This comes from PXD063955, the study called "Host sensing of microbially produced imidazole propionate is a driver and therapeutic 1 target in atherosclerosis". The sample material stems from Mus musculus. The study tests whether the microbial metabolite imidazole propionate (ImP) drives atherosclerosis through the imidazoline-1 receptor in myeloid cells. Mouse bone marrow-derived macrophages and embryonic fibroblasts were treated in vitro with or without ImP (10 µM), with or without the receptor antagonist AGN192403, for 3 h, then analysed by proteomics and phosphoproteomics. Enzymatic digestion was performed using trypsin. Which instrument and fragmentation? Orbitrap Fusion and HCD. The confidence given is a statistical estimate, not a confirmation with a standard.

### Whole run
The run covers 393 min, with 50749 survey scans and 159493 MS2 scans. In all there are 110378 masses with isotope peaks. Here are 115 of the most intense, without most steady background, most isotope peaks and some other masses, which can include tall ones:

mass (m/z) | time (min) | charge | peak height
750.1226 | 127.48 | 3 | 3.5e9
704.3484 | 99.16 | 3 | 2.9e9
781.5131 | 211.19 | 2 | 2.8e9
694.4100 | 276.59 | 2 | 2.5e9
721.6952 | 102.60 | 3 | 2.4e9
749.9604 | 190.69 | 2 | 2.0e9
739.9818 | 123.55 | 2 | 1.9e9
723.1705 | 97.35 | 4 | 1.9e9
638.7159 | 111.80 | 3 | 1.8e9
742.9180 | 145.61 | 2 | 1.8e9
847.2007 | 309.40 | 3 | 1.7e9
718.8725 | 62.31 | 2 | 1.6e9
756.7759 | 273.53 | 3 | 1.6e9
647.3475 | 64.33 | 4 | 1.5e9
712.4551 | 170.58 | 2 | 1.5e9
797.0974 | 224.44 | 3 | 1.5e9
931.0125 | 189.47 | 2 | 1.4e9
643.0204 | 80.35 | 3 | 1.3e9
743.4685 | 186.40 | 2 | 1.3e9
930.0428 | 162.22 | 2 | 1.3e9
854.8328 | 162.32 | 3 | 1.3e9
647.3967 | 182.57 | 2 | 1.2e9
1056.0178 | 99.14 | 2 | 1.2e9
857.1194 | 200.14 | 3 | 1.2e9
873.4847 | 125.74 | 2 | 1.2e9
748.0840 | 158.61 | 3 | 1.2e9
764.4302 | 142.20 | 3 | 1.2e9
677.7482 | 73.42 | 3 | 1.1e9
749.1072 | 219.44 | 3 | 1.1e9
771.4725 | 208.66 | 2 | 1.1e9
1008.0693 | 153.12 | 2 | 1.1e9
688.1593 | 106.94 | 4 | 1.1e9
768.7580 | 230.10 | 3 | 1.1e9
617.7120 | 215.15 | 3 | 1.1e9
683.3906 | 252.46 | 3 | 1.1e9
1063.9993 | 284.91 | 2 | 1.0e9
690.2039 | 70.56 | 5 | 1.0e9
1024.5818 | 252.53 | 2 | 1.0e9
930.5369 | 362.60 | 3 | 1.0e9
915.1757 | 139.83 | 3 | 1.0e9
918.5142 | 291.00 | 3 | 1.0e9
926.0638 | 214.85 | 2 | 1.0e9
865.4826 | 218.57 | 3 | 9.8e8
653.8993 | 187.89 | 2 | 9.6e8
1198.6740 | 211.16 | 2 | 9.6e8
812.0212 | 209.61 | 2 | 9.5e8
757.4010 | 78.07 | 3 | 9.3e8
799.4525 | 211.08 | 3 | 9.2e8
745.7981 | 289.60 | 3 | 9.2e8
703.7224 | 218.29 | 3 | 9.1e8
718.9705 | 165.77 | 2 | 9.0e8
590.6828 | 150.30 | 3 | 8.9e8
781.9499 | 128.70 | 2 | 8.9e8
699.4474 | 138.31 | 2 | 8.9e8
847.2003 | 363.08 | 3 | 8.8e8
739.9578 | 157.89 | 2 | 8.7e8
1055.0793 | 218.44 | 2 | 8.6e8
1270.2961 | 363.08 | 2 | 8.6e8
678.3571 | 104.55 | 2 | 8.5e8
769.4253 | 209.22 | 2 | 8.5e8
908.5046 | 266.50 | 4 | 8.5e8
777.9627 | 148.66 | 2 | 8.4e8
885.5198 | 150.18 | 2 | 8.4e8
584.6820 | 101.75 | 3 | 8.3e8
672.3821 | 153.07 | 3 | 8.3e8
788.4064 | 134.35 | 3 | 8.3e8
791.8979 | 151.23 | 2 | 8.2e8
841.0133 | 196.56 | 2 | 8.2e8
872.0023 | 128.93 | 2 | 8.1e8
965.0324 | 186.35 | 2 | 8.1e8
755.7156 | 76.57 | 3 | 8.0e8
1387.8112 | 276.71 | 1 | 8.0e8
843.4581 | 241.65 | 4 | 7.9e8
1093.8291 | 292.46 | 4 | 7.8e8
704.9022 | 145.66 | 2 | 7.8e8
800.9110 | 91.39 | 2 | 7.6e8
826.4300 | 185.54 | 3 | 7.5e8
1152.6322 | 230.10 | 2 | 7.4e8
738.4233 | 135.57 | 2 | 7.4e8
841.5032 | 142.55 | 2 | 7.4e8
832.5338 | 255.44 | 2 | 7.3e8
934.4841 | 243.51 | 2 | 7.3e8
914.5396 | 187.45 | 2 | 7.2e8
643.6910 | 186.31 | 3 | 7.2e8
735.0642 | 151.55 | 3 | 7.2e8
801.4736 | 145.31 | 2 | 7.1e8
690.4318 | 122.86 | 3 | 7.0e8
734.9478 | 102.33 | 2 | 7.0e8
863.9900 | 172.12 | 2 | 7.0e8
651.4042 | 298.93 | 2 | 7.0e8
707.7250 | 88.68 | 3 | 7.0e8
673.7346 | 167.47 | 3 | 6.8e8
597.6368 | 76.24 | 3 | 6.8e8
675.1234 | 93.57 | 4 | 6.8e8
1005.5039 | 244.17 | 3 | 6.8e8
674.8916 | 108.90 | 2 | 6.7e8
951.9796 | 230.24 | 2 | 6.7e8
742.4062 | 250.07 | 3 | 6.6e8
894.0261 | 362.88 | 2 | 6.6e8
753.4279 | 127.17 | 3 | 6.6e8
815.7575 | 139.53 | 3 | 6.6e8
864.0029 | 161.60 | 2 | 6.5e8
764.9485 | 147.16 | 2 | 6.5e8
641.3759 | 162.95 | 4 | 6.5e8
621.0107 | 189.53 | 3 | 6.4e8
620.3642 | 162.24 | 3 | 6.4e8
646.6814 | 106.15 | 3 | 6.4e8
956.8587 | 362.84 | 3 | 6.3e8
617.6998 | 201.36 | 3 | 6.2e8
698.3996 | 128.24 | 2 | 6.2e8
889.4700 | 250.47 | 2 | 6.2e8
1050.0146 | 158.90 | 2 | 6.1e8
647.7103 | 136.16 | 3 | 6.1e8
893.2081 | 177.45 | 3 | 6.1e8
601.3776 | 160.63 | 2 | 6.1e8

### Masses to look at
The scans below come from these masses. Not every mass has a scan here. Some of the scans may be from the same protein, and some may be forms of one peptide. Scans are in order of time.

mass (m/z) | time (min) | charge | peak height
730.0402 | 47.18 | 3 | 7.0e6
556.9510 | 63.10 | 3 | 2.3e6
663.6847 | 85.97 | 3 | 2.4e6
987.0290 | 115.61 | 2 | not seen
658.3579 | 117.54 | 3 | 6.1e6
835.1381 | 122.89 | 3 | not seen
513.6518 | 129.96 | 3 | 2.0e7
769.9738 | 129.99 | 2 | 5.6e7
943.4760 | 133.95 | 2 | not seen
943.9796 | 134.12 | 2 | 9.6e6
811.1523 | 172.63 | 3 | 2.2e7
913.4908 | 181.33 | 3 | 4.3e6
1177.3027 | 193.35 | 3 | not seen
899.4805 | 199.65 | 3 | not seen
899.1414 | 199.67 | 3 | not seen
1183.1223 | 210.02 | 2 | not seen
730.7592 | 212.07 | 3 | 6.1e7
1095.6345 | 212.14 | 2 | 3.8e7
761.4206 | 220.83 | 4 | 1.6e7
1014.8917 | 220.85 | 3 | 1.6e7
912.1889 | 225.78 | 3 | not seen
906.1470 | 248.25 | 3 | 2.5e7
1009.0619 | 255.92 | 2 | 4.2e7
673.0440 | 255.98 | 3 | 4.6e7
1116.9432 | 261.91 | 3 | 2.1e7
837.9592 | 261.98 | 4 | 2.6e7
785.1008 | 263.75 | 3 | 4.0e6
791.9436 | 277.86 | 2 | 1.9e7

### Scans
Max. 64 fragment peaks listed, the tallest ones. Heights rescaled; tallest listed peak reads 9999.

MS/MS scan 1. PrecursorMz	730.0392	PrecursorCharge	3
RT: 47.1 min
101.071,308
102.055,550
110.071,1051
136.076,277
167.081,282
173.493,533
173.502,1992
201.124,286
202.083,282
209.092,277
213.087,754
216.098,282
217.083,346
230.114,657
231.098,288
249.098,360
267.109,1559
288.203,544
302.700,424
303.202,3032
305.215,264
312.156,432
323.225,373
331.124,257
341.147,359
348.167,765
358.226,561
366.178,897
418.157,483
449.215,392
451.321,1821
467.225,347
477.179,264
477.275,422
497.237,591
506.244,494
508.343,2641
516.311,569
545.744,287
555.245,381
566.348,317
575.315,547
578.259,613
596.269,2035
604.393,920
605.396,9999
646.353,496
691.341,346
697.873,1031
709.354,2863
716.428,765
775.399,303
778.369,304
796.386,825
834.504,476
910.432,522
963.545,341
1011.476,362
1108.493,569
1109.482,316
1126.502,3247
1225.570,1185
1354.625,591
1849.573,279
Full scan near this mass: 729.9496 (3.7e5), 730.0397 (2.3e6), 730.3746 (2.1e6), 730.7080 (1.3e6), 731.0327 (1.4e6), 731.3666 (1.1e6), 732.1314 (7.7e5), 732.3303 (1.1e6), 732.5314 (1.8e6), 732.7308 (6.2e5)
Marked peaks: 451.321 -> y1; 508.343 -> y2; 605.396 -> y3; 303.202 -> y3++; 834.504 -> y5; 963.545 -> y6; 267.109 -> b2; 366.178 -> b3; 467.225 -> b4; 596.269 -> b5; 709.354 -> b6; 796.386 -> b7; 910.432 -> b8; 1011.476 -> b9; 506.244 -> b9++; 1126.502 -> b10; 1225.570 -> b11; 1354.625 -> b12; 716.428 -> y4-NH3; 249.098 -> b2-H2O; 348.167 -> b3-H2O; 449.215 -> b4-H2O; 578.259 -> b5-H2O; 691.341 -> b6-H2O; 778.369 -> b7-H2O; 497.237 -> b9-H2O++; 1108.493 -> b10-H2O; 1109.482 -> b10-NH3; 555.245 -> b10-NH3++; 201.124 -> internal VT; 202.083 -> internal SN; 213.087 -> internal TE-H2O; 216.098 -> internal NT; 217.083 -> internal TD; 230.114 -> internal TQ; 231.098 -> internal TE; 331.124 -> internal NTD; 418.157 -> internal SNTD; 101.071 -> immonium Q; 102.055 -> immonium E; 110.071 -> immonium H; 305.215 -> cleaved tag
Call: HEVTEISNTDVETQPGK[+304.2071] (99%)
From: AHNAK nucleoprotein (Ahnak, E9Q616)

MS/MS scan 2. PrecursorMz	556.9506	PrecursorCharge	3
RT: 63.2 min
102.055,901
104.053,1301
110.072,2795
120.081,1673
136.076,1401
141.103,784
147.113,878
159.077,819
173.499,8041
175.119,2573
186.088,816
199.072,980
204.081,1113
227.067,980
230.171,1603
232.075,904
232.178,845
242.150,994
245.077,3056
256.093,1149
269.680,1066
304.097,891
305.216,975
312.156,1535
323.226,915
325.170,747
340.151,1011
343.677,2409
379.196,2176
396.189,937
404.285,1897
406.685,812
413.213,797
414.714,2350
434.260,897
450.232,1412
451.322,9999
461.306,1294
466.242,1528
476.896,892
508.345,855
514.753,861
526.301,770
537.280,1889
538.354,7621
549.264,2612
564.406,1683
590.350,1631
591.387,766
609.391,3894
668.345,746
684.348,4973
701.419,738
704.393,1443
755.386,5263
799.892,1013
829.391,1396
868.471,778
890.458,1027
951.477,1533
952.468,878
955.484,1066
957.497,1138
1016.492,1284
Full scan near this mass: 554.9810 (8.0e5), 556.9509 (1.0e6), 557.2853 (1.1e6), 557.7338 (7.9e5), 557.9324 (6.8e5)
Marked peaks: 451.322 -> y1; 538.354 -> y2; 269.680 -> y2++; 609.391 -> y3; 955.484 -> y6; 242.150 -> b2; 413.213 -> b4; 526.301 -> b5; 829.391 -> b8; 591.387 -> y3-H2O; 396.189 -> b4-NH3; 304.097 -> internal GMD; 104.053 -> immonium M; 305.216 -> cleaved tag
Call: LQGNIGMDAC[+57.0215]ASK[+304.2071] (99%)
From: AHNAK nucleoprotein (Ahnak, E9Q616)

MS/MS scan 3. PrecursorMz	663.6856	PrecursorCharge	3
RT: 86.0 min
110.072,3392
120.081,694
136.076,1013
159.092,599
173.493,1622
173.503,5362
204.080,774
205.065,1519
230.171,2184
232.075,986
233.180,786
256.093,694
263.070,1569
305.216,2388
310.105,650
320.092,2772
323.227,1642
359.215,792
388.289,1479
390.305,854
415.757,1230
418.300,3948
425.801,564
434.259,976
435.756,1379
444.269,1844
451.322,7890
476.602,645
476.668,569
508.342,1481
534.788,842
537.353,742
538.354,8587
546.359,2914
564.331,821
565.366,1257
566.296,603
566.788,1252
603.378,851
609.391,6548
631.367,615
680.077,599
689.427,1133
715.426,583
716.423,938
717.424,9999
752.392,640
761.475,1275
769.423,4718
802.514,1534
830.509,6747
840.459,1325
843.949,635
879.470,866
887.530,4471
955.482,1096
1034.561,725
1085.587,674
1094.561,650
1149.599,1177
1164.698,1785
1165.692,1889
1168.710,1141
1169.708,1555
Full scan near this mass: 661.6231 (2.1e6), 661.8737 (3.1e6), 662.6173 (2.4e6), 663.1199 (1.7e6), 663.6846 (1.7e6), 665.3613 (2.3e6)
Compared with scan 2, the neutral mass is about 320.21 Da heavier. Shared peaks include scan 2's y1, y2, y3 and y6. Shifted by that mass: that scan's b8 to 1149.599.
Marked peaks: 451.322 -> y1; 538.354 -> y2; 609.391 -> y3; 769.423 -> y4; 840.459 -> y5; 955.482 -> y6; 418.300 -> b1; 546.359 -> b2; 603.378 -> b3; 717.424 -> b4; 830.509 -> b5; 887.530 -> b6; 1034.561 -> b7; 1149.599 -> b8; 752.392 -> y4-NH3; 1085.587 -> b8-CH4SO; 390.305 -> a1; 689.427 -> a4; 802.514 -> a5; 204.080 -> internal AC[+57.0215]-CO; 205.065 -> internal GM[+15.9949]; 232.075 -> internal AC[+57.0215]; 263.070 -> internal M[+15.9949]D; 320.092 -> internal GM[+15.9949]D; 305.216 -> cleaved tag
Call: [+304.2071]-LQGNIGM[+15.9949]DAC[+57.0215]ASK[+304.2071] (99%)
From: AHNAK nucleoprotein (Ahnak, E9Q616)

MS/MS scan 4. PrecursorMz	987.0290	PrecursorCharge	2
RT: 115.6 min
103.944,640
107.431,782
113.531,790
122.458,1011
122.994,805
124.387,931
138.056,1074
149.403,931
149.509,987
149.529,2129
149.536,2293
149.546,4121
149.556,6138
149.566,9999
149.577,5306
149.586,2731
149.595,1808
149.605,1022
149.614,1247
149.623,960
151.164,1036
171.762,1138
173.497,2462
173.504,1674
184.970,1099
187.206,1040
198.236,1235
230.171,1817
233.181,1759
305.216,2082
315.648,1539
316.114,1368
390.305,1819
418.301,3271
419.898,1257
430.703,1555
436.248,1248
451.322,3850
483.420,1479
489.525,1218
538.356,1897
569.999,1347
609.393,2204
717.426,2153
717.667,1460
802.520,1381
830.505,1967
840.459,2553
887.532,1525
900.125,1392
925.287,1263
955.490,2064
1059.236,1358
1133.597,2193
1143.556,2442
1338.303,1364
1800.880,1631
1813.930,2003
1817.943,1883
Compared with scan 2, this peptide measures about 304.21 Da heavier. Recurring here: scan 2's y1, y2, y3 and y6. Moved by the same mass: that scan's b4 to 717.426, b5 to 830.505, b8 to 1133.597.
Marked peaks: 451.322 -> y1; 538.356 -> y2; 609.393 -> y3; 840.459 -> y5; 955.490 -> y6; 1143.556 -> y8; 418.301 -> b1; 717.426 -> b4; 830.505 -> b5; 887.532 -> b6; 1133.597 -> b8; 390.305 -> a1; 802.520 -> a5; 305.216 -> cleaved tag
Call: [+304.2071]-LQGNIGMDAC[+57.0215]ASK[+304.2071] (99%)
From: AHNAK nucleoprotein (Ahnak, E9Q616)

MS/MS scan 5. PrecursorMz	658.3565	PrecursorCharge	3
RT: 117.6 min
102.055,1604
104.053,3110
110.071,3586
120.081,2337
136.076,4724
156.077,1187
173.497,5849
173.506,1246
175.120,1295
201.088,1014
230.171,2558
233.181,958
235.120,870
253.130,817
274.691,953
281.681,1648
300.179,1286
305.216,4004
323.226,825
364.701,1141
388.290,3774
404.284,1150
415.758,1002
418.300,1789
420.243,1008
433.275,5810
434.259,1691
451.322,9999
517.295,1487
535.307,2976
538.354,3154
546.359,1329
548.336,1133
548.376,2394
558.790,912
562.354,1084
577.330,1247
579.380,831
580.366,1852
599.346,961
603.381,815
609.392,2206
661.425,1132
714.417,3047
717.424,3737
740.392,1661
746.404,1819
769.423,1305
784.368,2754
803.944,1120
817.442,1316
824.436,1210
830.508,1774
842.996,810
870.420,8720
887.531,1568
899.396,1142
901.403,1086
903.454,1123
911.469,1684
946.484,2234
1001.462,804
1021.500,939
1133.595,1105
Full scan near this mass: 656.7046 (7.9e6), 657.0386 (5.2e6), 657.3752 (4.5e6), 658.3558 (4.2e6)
The same neutral mass as scan 4, in a different charge state, but 2 min later. Shared peaks include scan 4's b1, b4, b5, b6, b8, y1, y2 and y3.
Marked peaks: 451.322 -> y1; 538.354 -> y2; 609.392 -> y3; 769.423 -> y4; 418.300 -> b1; 546.359 -> b2; 603.381 -> b3; 717.424 -> b4; 830.508 -> b5; 887.531 -> b6; 1133.595 -> b8; 104.053 -> immonium M; 305.216 -> cleaved tag
Call: [+304.2071]-LQGNIGMDAC[+57.0215]ASK[+304.2071] (90%)
From: AHNAK nucleoprotein (Ahnak, E9Q616)

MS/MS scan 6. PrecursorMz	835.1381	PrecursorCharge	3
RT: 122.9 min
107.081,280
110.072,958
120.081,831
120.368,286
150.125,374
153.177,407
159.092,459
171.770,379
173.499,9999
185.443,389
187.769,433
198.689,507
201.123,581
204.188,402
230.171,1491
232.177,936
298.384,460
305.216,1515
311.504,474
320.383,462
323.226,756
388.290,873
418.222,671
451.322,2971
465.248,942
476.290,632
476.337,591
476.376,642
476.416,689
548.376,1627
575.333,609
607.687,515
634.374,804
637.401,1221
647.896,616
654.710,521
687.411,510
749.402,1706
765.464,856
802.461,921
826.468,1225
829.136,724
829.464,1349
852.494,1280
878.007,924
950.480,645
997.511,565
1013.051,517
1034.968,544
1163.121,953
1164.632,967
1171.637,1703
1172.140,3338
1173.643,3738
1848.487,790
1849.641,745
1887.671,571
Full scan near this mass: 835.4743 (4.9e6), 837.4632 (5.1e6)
Marked peaks: 451.322 -> y1; 637.401 -> y2; 765.464 -> y3; 852.494 -> y4; 878.007 -> y9++; 634.374 -> b3; 749.402 -> b4; 647.896 -> b6++; 826.468 -> b9++; 829.136 -> prec-H2O+++; 829.464 -> prec-NH3+++; 159.092 -> immonium W; 305.216 -> cleaved tag
Call: [+304.2071]-TVEDLK[+304.2071]NNESQWK[+304.2071] (99%)
From: Ubiquitin conjugation factor E4 B (Ube4b, Q9ES00)

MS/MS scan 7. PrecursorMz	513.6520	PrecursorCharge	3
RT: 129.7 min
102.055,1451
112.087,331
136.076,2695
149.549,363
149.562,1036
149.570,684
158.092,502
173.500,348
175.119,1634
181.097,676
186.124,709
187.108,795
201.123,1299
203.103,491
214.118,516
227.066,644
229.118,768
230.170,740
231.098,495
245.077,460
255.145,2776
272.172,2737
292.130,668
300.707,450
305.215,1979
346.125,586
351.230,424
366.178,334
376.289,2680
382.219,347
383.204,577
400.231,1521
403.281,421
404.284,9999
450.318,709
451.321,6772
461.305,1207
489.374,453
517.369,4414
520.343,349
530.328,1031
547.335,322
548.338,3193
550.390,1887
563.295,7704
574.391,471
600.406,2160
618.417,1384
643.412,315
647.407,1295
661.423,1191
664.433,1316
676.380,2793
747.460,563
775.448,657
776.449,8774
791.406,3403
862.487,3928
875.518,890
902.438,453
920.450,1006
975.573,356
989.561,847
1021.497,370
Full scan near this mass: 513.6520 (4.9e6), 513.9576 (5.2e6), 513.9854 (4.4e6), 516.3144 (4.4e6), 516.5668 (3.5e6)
Marked peaks: 451.321 -> y1; 550.390 -> y2; 664.433 -> y3; 404.284 -> b1; 461.305 -> b2; 548.338 -> b3; 661.423 -> b4; 776.449 -> b5; 875.518 -> b6; 989.561 -> b7; 647.407 -> y3-NH3; 530.328 -> b3-H2O; 643.412 -> b4-H2O; 376.289 -> a1; 520.343 -> a3; 186.124 -> internal VN-CO; 201.123 -> internal SL; 214.118 -> internal VN; 229.118 -> internal LD; 305.215 -> cleaved tag
Call: [+304.2071]-VGSLDVNVK[+304.2071] (99%)
From: AHNAK nucleoprotein (Ahnak, E9Q616)

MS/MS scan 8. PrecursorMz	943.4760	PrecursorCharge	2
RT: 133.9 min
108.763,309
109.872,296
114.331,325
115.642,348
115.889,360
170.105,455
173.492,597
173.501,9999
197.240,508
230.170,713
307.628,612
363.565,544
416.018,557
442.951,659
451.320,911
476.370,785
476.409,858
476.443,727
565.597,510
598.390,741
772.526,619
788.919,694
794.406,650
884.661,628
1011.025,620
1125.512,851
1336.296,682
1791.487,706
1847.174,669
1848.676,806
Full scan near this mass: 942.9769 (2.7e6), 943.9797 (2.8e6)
Marked peaks: 451.320 -> y1; 598.390 -> y2; 794.406 -> b4; 1125.512 -> b7
Call: [+304.2071]-EC[+57.0215]SLESDYFK[+304.2071] (90%)
From: Ubiquitin conjugation factor E4 B (Ube4b, Q9ES00)

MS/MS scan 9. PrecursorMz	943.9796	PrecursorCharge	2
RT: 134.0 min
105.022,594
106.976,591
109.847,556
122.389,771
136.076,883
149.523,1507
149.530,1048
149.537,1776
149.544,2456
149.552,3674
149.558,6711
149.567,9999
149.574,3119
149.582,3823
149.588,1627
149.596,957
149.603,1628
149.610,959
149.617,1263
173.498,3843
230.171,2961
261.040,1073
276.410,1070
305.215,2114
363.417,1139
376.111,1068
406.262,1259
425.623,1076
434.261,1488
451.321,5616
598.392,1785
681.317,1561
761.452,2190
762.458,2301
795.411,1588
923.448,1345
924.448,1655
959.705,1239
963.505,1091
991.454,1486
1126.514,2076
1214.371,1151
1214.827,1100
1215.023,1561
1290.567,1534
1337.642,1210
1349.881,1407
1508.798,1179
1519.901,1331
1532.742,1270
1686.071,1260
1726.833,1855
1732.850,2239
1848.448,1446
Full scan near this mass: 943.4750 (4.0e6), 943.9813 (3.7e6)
Marked peaks: 451.321 -> y1; 598.392 -> y2; 761.452 -> y3; 963.505 -> y5; 434.261 -> b1; 681.317 -> b3; 923.448 -> b5; 406.262 -> a1; 136.076 -> immonium Y; 305.215 -> cleaved tag; 762.458 -> y3 isotope; 924.448 -> b5 isotope
Call: [+304.2071]-EC[+57.0215]SLESDYFK[+304.2071] selected as M+1 (99%)
From: Ubiquitin conjugation factor E4 B (Ube4b, Q9ES00)

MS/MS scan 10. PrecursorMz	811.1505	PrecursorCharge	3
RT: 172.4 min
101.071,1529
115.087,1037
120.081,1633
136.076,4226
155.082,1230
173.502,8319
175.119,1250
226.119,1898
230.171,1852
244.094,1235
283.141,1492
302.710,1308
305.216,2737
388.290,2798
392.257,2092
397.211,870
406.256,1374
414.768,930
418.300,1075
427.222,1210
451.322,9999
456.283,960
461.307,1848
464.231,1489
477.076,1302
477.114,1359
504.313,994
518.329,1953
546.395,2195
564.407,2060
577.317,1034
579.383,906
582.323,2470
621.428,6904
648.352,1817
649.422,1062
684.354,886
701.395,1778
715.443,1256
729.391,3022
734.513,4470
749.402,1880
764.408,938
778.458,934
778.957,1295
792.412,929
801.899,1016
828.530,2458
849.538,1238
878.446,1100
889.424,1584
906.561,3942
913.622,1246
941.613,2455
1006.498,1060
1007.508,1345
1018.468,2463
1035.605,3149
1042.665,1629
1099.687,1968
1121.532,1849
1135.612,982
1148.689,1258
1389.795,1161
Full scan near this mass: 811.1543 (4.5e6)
Marked peaks: 451.322 -> y1; 564.407 -> y2; 621.428 -> y3; 734.513 -> y4; 849.538 -> y5; 906.561 -> y6; 1035.605 -> y7; 1148.689 -> y8; 1389.795 -> y11; 546.395 -> b2; 828.530 -> b5; 414.768 -> b5++; 941.613 -> b6; 1042.665 -> b7; 1099.687 -> b8; 406.256 -> b5-NH3++; 913.622 -> a6; 283.141 -> internal GPQ; 427.222 -> internal PSLE; 715.443 -> internal K[+304.2071]GPQ; 101.071 -> immonium Q; 305.216 -> cleaved tag
Call: LK[+304.2071]GPQITGPSLEGDLGLK[+304.2071] (99%)
From: AHNAK nucleoprotein (Ahnak, E9Q616)

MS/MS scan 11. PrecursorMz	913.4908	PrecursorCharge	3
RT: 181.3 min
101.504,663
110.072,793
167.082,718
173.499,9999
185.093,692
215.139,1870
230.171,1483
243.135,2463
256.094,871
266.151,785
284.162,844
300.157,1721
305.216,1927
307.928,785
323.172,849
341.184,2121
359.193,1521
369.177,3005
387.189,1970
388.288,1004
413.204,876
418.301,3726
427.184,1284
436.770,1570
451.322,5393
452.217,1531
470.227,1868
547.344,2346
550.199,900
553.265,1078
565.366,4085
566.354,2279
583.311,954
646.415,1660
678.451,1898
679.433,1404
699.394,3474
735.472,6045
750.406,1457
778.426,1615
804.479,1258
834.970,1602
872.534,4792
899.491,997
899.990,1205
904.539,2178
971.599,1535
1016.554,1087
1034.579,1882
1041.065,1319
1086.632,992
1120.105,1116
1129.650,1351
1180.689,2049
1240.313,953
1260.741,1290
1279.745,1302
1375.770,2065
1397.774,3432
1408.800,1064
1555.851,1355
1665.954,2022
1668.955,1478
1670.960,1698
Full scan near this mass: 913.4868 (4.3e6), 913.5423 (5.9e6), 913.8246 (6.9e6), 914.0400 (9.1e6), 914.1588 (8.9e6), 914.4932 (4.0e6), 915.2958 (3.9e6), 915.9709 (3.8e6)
Marked peaks: 451.322 -> y1; 565.366 -> y3; 678.451 -> y4; 735.472 -> y5; 872.534 -> y6; 436.770 -> y6++; 971.599 -> y7; 1086.632 -> y8; 1397.774 -> y11; 699.394 -> y11++; 1555.851 -> y13; 778.426 -> y13++; 834.970 -> y14++; 899.491 -> y15++; 1041.065 -> y18++; 1120.105 -> y20++; 243.135 -> b2; 300.157 -> b3; 387.189 -> b4; 369.177 -> b4-H2O; 583.311 -> b6-H2O; 215.139 -> a2; 359.193 -> a4; 167.082 -> internal PS-H2O; 185.093 -> internal PS; 266.151 -> internal PSV-H2O; 284.162 -> internal PSV; 341.184 -> internal GPSV; 413.204 -> internal PSVE; 427.184 -> internal PDVD; 110.072 -> immonium H; 305.216 -> cleaved tag; 899.990 -> y15++ isotope
Call: IEGSITGPSVEIGTPDVDVHGLGGK[+304.2071] (99%)
From: AHNAK nucleoprotein (Ahnak, E9Q616)

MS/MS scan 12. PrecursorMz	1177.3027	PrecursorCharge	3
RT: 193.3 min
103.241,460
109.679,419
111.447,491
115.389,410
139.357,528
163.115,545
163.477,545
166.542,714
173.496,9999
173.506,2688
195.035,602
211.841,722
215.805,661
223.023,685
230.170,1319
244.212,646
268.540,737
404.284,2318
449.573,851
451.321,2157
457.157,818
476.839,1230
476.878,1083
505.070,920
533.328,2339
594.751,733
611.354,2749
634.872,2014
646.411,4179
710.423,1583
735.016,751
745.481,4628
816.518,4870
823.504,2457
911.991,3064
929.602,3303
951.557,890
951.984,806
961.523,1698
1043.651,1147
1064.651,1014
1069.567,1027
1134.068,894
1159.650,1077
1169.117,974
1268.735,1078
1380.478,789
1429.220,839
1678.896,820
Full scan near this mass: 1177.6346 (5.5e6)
Marked peaks: 451.321 -> y1; 611.354 -> y2; 710.423 -> y3; 823.504 -> y4; 951.557 -> y5; 1064.651 -> y6; 1268.735 -> b6; 634.872 -> b6++; 911.991 -> b12++; 961.523 -> b13++; 1069.567 -> b15++; 1134.068 -> b16++
Call: [+304.2071]-SLSDK[+304.2071]EPSSGPEVSEEQALQLVC[+57.0215]K[+304.2071] (90%)
From: Ubiquitin conjugation factor E4 B (Ube4b, Q9ES00)

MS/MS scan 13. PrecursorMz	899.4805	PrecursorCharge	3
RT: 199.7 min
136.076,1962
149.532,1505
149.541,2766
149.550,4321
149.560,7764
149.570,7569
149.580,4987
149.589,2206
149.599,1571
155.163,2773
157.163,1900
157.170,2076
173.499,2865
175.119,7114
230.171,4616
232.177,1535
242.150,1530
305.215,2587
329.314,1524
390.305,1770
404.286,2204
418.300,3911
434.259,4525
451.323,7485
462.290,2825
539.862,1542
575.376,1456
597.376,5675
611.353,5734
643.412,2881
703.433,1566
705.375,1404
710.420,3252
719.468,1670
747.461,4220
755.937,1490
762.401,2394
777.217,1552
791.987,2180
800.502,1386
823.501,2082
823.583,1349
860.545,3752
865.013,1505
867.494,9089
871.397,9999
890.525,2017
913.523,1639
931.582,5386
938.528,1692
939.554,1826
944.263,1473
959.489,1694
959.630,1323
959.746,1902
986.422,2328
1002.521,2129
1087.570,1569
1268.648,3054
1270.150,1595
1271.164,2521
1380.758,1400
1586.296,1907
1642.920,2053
Marked peaks: 451.323 -> y1; 611.353 -> y2; 710.420 -> y3; 823.501 -> y4; 434.259 -> b1; 705.375 -> b4; 762.401 -> b5; 1087.570 -> b8; 305.215 -> cleaved tag
Call: [+304.2071]-EPSSGPEVSEEQALQLVC[+57.0215]K[+304.2071] selected as M+1 (90%)
From: Ubiquitin conjugation factor E4 B (Ube4b, Q9ES00)

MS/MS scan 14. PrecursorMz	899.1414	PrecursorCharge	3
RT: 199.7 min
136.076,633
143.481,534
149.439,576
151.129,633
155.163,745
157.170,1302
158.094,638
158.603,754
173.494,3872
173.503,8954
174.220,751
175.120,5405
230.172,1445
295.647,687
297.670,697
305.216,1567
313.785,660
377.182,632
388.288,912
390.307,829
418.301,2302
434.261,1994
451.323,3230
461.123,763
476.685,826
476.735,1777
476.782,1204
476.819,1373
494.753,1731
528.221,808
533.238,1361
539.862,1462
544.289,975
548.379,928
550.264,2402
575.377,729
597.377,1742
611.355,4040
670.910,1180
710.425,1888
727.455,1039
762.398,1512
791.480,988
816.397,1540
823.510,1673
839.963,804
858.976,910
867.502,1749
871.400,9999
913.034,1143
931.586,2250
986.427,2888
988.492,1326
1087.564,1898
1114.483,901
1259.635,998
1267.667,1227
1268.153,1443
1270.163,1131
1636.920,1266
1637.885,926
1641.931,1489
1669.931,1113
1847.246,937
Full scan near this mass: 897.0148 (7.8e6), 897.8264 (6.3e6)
Against scan 12, the neutral mass is about 834.48 Da lighter. Recurring here: scan 12's y1, y2, y3 and y4. Moved by the same mass: that scan's b6 to 434.261 (b1 here).
Marked peaks: 451.323 -> y1; 611.355 -> y2; 710.425 -> y3; 823.510 -> y4; 434.261 -> b1; 762.398 -> b5; 988.492 -> b7; 1087.564 -> b8; 297.670 -> y2-NH3++; 305.216 -> cleaved tag
Call: [+304.2071]-EPSSGPEVSEEQALQLVC[+57.0215]K[+304.2071] (90%)
From: Ubiquitin conjugation factor E4 B (Ube4b, Q9ES00)

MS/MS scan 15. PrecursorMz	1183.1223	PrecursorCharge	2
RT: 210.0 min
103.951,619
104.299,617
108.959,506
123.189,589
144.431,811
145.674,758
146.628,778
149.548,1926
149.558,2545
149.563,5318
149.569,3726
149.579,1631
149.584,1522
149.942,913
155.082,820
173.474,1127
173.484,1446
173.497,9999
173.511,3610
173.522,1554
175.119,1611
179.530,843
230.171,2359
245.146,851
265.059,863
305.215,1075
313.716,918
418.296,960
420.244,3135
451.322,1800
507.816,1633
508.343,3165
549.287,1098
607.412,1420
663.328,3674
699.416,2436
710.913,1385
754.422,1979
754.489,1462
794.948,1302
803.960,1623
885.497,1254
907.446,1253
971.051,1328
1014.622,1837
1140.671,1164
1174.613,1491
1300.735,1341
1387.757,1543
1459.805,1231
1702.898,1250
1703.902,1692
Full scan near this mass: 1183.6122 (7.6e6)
Marked peaks: 175.119 -> y1; 699.416 -> y7; 1300.735 -> y13; 1387.757 -> y14; 1702.898 -> y17; 420.244 -> b1; 549.287 -> b2; 663.328 -> b3; 907.446 -> b5; 1174.613 -> prec-NH3++; 305.215 -> cleaved tag; 1703.902 -> y17 isotope
Call: [+304.2071]-DENPFASLTATSQPIATAAR (90%)
From: Ubiquitin conjugation factor E4 B (Ube4b, Q9ES00)

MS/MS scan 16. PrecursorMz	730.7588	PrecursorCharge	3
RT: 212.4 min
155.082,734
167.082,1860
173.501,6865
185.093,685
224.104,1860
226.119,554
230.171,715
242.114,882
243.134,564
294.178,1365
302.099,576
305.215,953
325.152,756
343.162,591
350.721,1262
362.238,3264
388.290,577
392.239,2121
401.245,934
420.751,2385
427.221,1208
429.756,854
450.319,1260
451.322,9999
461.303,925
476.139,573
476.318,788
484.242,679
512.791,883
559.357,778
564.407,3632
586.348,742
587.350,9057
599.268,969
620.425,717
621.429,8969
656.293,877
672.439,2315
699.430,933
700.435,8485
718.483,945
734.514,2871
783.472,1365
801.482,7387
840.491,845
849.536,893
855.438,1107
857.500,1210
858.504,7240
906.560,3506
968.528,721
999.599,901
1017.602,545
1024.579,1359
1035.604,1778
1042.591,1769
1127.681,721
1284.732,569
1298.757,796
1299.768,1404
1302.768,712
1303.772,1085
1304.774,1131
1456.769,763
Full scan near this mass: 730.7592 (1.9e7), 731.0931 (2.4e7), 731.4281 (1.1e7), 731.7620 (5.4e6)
Relative to scan 10, the neutral mass is about 241.18 Da lighter. The peaks in common include scan 10's y1, y2, y3, y4, y5, y6 and y7. Moved by the same mass: scan 10's b5 to 587.350 (b3 here), b6 to 700.435 (b4 here), b7 to 801.482 (b5 here), b8 to 858.504 (b6 here).
Marked peaks: 451.322 -> y1; 564.407 -> y2; 621.429 -> y3; 734.514 -> y4; 849.536 -> y5; 906.560 -> y6; 1035.604 -> y7; 362.238 -> b1; 587.350 -> b3; 700.435 -> b4; 801.482 -> b5; 858.504 -> b6; 1042.591 -> b8; 1456.769 -> b12; 1017.602 -> y7-H2O; 857.500 -> y14-H2O++; 783.472 -> b5-H2O; 840.491 -> b6-H2O; 1024.579 -> b8-H2O; 559.357 -> a3; 672.439 -> a4; 155.082 -> internal GP; 167.082 -> internal PS-H2O; 185.093 -> internal PS; 224.104 -> internal GPS-H2O; 226.119 -> internal PQ; 242.114 -> internal GPS; 243.134 -> internal LE; 302.099 -> internal EGD; 343.162 -> internal TGPS; 427.221 -> internal PSLE; 484.242 -> internal PSLEG; 599.268 -> internal PSLEGD; 305.215 -> cleaved tag
Call: [+304.2071]-GPQITGPSLEGDLGLK[+304.2071] (99%)
From: AHNAK nucleoprotein (Ahnak, E9Q616)

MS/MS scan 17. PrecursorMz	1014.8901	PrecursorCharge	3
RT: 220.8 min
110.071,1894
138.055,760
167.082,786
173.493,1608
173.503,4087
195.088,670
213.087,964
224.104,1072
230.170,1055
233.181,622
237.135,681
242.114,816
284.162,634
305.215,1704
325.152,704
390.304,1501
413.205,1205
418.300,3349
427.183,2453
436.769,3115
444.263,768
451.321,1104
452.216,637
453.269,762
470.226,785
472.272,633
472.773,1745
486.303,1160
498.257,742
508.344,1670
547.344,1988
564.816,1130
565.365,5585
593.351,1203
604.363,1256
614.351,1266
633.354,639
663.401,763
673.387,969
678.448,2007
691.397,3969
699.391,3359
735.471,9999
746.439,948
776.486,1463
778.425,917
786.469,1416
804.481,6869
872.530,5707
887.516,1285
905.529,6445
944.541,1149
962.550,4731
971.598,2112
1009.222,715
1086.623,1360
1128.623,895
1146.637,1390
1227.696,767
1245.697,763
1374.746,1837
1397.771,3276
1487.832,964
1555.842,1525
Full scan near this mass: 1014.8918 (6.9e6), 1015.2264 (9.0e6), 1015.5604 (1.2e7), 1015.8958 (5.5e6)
Relative to scan 11, the neutral mass is about 304.20 Da heavier. Recurring here: scan 11's y6, y6++, y7, y8, y11, y11++, y13 and y13++. Shifted by that mass: scan 11's b2 to 547.344, b3 to 604.363, b4 to 691.397.
Marked peaks: 451.321 -> y1; 508.344 -> y2; 565.365 -> y3; 678.448 -> y4; 735.471 -> y5; 872.530 -> y6; 436.769 -> y6++; 971.598 -> y7; 486.303 -> y7++; 1086.623 -> y8; 593.351 -> y9++; 1397.771 -> y11; 699.391 -> y11++; 1555.842 -> y13; 778.425 -> y13++; 418.300 -> b1; 547.344 -> b2; 604.363 -> b3; 691.397 -> b4; 804.481 -> b5; 905.529 -> b6; 962.550 -> b7; 1146.637 -> b9; 1245.697 -> b10; 1374.746 -> b11; 1487.832 -> b12; 673.387 -> b4-H2O; 786.469 -> b5-H2O; 887.516 -> b6-H2O; 944.541 -> b7-H2O; 1128.623 -> b9-H2O; 1227.696 -> b10-H2O; 390.304 -> a1; 663.401 -> a4; 776.486 -> a5; 1009.222 -> prec-NH3+++; 195.088 -> internal HG; 213.087 -> internal PD; 224.104 -> internal GPS-H2O; 237.135 -> internal VH; 242.114 -> internal GPS; 284.162 -> internal PSV; 413.205 -> internal PSVE; 427.183 -> internal PDVD; 110.071 -> immonium H; 305.215 -> cleaved tag
Call: [+304.2071]-IEGSITGPSVEIGTPDVDVHGLGGK[+304.2071] (99%)
From: AHNAK nucleoprotein (Ahnak, E9Q616)

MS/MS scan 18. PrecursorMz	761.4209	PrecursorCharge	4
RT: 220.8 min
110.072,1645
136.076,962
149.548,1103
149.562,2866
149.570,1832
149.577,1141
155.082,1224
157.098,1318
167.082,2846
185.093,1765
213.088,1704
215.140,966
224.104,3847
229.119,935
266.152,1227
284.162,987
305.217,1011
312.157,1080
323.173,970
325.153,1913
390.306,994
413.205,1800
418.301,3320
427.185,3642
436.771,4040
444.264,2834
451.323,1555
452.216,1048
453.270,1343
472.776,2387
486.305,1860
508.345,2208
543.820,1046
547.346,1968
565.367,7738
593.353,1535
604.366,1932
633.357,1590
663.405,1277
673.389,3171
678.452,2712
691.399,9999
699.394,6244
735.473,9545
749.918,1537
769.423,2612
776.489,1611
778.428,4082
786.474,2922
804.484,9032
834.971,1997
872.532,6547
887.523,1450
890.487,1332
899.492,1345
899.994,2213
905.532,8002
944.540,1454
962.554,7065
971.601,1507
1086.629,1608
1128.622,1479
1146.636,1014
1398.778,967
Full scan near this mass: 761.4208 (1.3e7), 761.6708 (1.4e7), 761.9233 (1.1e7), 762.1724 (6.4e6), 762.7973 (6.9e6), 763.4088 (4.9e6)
Same neutral mass as scan 17, in a different charge state and at about the same time. Recurring here: that scan's y6, y6++, y7, y7++, y8, y9++, y11++ and y13++.
Marked peaks: 451.323 -> y1; 508.345 -> y2; 565.367 -> y3; 678.452 -> y4; 735.473 -> y5; 872.532 -> y6; 436.771 -> y6++; 971.601 -> y7; 486.305 -> y7++; 1086.629 -> y8; 543.820 -> y8++; 593.353 -> y9++; 699.394 -> y11++; 749.918 -> y12++; 778.428 -> y13++; 834.971 -> y14++; 899.492 -> y15++; 418.301 -> b1; 547.346 -> b2; 604.366 -> b3; 691.399 -> b4; 804.484 -> b5; 905.532 -> b6; 962.554 -> b7; 1146.636 -> b9; 769.423 -> y13-H2O++; 890.487 -> y15-H2O++; 673.389 -> b4-H2O; 786.474 -> b5-H2O; 887.523 -> b6-H2O; 944.540 -> b7-H2O; 1128.622 -> b9-H2O; 390.306 -> a1; 663.405 -> a4; 776.489 -> a5; 155.082 -> internal GP; 157.098 -> internal PS-CO; 167.082 -> internal PS-H2O; 185.093 -> internal PS; 213.088 -> internal PD; 215.140 -> internal IT; 229.119 -> internal VE; 266.152 -> internal PSV-H2O; 284.162 -> internal PSV; 312.157 -> internal PDV; 413.205 -> internal PSVE; 427.185 -> internal PDVD; 110.072 -> immonium H; 305.217 -> cleaved tag; 899.994 -> y15++ isotope
Call: [+304.2071]-IEGSITGPSVEIGTPDVDVHGLGGK[+304.2071] (99%)
From: AHNAK nucleoprotein (Ahnak, E9Q616)

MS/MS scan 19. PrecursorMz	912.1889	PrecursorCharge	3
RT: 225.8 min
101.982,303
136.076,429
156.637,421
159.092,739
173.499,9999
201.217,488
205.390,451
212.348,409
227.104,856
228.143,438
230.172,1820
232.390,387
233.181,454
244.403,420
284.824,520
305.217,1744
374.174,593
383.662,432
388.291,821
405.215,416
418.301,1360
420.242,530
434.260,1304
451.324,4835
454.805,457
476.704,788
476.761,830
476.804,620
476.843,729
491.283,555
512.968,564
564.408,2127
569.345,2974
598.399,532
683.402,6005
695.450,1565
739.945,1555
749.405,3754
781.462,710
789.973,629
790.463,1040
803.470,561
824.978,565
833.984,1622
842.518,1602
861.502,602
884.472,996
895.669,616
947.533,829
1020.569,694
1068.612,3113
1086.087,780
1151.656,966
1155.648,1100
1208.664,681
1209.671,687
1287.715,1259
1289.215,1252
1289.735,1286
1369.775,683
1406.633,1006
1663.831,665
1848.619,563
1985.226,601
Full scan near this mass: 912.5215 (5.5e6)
Marked peaks: 451.324 -> y1; 564.408 -> y2; 695.450 -> y3; 842.518 -> y4; 1068.612 -> y6; 1155.648 -> y7; 1369.775 -> y9; 434.260 -> b1; 491.283 -> b2; 569.345 -> b5++; 683.402 -> b7++; 739.945 -> b8++; 790.463 -> b9++; 833.984 -> b10++; 1020.569 -> b13++; 1086.087 -> b14++; 781.462 -> b9-H2O++; 824.978 -> b10-H2O++; 227.104 -> internal PE; 374.174 -> internal PEF; 305.217 -> cleaved tag
Call: [+304.2071]-EGVK[+304.2071]DIDITSPEFMIK[+304.2071] (99%)
From: AHNAK nucleoprotein (Ahnak, E9Q616)

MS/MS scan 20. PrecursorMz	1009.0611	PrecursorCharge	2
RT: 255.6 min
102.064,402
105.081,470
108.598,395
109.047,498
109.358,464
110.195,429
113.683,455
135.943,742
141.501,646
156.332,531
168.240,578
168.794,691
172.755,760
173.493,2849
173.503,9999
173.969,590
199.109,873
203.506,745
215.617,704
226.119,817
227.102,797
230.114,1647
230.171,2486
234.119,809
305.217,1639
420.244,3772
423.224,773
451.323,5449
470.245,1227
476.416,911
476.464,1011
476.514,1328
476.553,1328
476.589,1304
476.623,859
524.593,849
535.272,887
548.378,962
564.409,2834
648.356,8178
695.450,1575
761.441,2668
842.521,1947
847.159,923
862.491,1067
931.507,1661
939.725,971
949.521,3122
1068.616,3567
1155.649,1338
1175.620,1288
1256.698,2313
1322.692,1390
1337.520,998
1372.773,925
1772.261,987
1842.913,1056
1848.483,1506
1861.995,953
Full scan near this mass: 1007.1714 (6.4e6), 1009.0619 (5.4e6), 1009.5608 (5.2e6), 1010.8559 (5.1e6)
Compared with scan 19, the neutral mass is about 717.44 Da lighter. Shared peaks include that scan's y1, y2, y3, y4, y6 and y7.
Marked peaks: 451.323 -> y1; 564.409 -> y2; 695.450 -> y3; 842.521 -> y4; 1068.616 -> y6; 1155.649 -> y7; 1256.698 -> y8; 420.244 -> b1; 648.356 -> b3; 761.441 -> b4; 862.491 -> b5; 949.521 -> b6; 1175.620 -> b8; 1322.692 -> b9; 931.507 -> b6-H2O; 199.109 -> internal PE-CO; 227.102 -> internal PE; 305.217 -> cleaved tag
Call: [+304.2071]-DIDITSPEFMIK[+304.2071] (99%)
From: AHNAK nucleoprotein (Ahnak, E9Q616)

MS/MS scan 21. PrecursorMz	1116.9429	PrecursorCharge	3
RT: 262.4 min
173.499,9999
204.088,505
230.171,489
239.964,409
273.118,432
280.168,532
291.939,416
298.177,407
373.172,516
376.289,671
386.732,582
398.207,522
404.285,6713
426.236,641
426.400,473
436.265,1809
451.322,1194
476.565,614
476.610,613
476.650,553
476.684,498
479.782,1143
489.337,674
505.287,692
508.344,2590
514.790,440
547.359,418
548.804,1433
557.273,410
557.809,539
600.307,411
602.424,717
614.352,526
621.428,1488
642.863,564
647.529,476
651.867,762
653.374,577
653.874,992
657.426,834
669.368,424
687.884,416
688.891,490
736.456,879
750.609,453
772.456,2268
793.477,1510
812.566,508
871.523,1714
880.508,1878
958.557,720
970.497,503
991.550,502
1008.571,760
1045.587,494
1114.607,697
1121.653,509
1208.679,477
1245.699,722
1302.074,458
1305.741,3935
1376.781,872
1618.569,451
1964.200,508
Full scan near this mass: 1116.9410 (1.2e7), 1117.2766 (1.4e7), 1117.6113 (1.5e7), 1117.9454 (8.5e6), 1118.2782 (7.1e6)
Marked peaks: 451.322 -> y1; 508.344 -> y2; 621.428 -> y3; 736.456 -> y4; 793.477 -> y5; 880.508 -> y6; 1008.571 -> y7; 1121.653 -> y8; 1208.679 -> y9; 1305.741 -> y10; 653.374 -> y10++; 1376.781 -> y11; 688.891 -> y11++; 404.285 -> b1; 657.426 -> b4; 772.456 -> b5; 871.523 -> b6; 958.557 -> b7; 1045.587 -> b8; 1245.699 -> b10; 991.550 -> y7-NH3; 1114.607 -> b9-H2O; 376.289 -> a1; 273.118 -> internal QSG; 280.168 -> internal PSL-H2O; 298.177 -> internal PSL; 373.172 -> internal GSVE; 426.236 -> internal PSLQ
Call: [+304.2071]-VPGVDVSSSLGAGSVEVQAPSLQSGDIGK[+304.2071] (99%)
From: AHNAK nucleoprotein (Ahnak, E9Q616)

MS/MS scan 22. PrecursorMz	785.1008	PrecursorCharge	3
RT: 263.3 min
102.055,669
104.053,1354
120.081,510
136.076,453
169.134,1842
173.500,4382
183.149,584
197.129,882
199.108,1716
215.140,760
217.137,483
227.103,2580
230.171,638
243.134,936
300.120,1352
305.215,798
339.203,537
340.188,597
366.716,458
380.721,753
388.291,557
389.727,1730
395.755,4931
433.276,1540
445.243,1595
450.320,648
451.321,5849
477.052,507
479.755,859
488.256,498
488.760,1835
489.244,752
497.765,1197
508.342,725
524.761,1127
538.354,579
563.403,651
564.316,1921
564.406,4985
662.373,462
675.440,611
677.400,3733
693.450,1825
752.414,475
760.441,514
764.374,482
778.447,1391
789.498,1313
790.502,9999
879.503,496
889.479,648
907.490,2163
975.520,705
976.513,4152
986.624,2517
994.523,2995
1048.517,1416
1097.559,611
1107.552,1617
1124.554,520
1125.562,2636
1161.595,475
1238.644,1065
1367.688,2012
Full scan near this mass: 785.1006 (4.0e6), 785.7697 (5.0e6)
Marked peaks: 451.321 -> y1; 564.406 -> y2; 693.450 -> y3; 790.502 -> y4; 395.755 -> y4++; 986.624 -> y6; 433.276 -> b1; 564.316 -> b2; 677.400 -> b3; 778.447 -> b4; 907.490 -> b5; 994.523 -> b6; 1125.562 -> b7; 1238.644 -> b8; 1367.688 -> b9; 675.440 -> y3-H2O; 760.441 -> b4-H2O; 889.479 -> b5-H2O; 976.513 -> b6-H2O; 1107.552 -> b7-H2O; 169.134 -> internal PV-CO; 197.129 -> internal PV; 199.108 -> internal EP-CO; 215.140 -> internal LT; 227.103 -> internal EP; 243.134 -> internal LE; 340.188 -> internal LEP; 102.055 -> immonium E; 104.053 -> immonium M; 305.215 -> cleaved tag
Call: [+304.2071]-QMLTESMLEPVPELK[+304.2071] (90%)
From: Ubiquitin conjugation factor E4 B (Ube4b, Q9ES00)

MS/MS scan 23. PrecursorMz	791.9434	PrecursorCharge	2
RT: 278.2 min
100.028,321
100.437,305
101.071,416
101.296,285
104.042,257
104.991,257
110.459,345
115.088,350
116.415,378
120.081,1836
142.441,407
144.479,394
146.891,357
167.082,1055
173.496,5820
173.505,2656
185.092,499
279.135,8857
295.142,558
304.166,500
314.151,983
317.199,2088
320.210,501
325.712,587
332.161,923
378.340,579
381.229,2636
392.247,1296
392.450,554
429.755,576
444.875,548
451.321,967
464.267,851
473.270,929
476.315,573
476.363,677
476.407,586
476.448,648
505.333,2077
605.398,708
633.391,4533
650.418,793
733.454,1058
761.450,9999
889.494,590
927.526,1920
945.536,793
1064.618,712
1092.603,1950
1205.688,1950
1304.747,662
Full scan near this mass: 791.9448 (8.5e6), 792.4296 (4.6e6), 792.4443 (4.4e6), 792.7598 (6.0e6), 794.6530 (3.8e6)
Marked peaks: 279.135 -> y2; 392.247 -> b1; 505.333 -> b2; 633.391 -> b3; 761.450 -> b4; 945.536 -> b6; 1092.603 -> b7; 1205.688 -> b8; 1304.747 -> b9; 927.526 -> b6-H2O; 605.398 -> a3; 733.454 -> a4; 167.082 -> internal PS-H2O; 185.092 -> internal PS; 314.151 -> internal PSF-H2O; 332.161 -> internal PSF; 101.071 -> immonium Q; 120.081 -> immonium F
Call: [+304.2071]-SLQQPSFLVPY (99%)
From: Ubiquitin conjugation factor E4 B (Ube4b, Q9ES00)

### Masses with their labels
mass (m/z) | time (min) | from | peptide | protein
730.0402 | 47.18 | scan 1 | HEVTEISNTDVETQPGK[+304.2071] | Ahnak
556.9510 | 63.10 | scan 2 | LQGNIGMDAC[+57.0215]ASK[+304.2071] | Ahnak
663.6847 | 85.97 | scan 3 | [+304.2071]-LQGNIGM[+15.9949]DAC[+57.0215]ASK[+304.2071] | Ahnak
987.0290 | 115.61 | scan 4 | [+304.2071]-LQGNIGMDAC[+57.0215]ASK[+304.2071] | Ahnak
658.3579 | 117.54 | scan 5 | [+304.2071]-LQGNIGMDAC[+57.0215]ASK[+304.2071] | Ahnak
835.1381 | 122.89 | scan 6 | [+304.2071]-TVEDLK[+304.2071]NNESQWK[+304.2071] | Ube4b
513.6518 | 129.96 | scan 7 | [+304.2071]-VGSLDVNVK[+304.2071] | Ahnak
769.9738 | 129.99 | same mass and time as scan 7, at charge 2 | [+304.2071]-VGSLDVNVK[+304.2071] | Ahnak
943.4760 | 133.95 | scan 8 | [+304.2071]-EC[+57.0215]SLESDYFK[+304.2071] | Ube4b
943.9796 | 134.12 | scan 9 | [+304.2071]-EC[+57.0215]SLESDYFK[+304.2071] selected as M+1 | Ube4b
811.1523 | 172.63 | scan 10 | LK[+304.2071]GPQITGPSLEGDLGLK[+304.2071] | Ahnak
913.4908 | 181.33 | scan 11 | IEGSITGPSVEIGTPDVDVHGLGGK[+304.2071] | Ahnak
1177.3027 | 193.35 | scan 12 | [+304.2071]-SLSDK[+304.2071]EPSSGPEVSEEQALQLVC[+57.0215]K[+304.2071] | Ube4b
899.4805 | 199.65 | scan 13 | [+304.2071]-EPSSGPEVSEEQALQLVC[+57.0215]K[+304.2071] selected as M+1 | Ube4b
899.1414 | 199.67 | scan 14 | [+304.2071]-EPSSGPEVSEEQALQLVC[+57.0215]K[+304.2071] | Ube4b
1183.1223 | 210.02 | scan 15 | [+304.2071]-DENPFASLTATSQPIATAAR | Ube4b
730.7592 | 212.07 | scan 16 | [+304.2071]-GPQITGPSLEGDLGLK[+304.2071] | Ahnak
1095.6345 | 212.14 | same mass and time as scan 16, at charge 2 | [+304.2071]-GPQITGPSLEGDLGLK[+304.2071] | Ahnak
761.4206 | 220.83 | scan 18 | [+304.2071]-IEGSITGPSVEIGTPDVDVHGLGGK[+304.2071] | Ahnak
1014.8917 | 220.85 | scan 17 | [+304.2071]-IEGSITGPSVEIGTPDVDVHGLGGK[+304.2071] | Ahnak
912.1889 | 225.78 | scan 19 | [+304.2071]-EGVK[+304.2071]DIDITSPEFMIK[+304.2071] | Ahnak
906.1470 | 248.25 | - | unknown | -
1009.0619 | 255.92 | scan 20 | [+304.2071]-DIDITSPEFMIK[+304.2071] | Ahnak
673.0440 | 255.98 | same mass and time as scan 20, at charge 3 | [+304.2071]-DIDITSPEFMIK[+304.2071] | Ahnak
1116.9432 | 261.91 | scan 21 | [+304.2071]-VPGVDVSSSLGAGSVEVQAPSLQSGDIGK[+304.2071] | Ahnak
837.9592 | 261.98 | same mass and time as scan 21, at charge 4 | [+304.2071]-VPGVDVSSSLGAGSVEVQAPSLQSGDIGK[+304.2071] | Ahnak
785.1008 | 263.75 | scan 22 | [+304.2071]-QMLTESMLEPVPELK[+304.2071] | Ube4b
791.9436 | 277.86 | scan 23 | [+304.2071]-SLQQPSFLVPY | Ube4b

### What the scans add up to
- Scans 1, 2, 3, 4, 5, 7, 10, 11, 16, 17, 18, 19, 20 and 21: 9 peptides of AHNAK nucleoprotein (Ahnak, E9Q616). These scans cover residues 169-184, 188-204, 255-263, 277-305, 376-393 and 397-434 of its 5656 residues.
- Scans 6, 8, 9, 12, 13, 14, 15, 22 and 23: 7 peptides of Ubiquitin conjugation factor E4 B (Ube4b, Q9ES00). These scans cover residues 141-164, 218-237, 352-362, 404-413, 660-672 and 1144-1158 of its 1173 residues.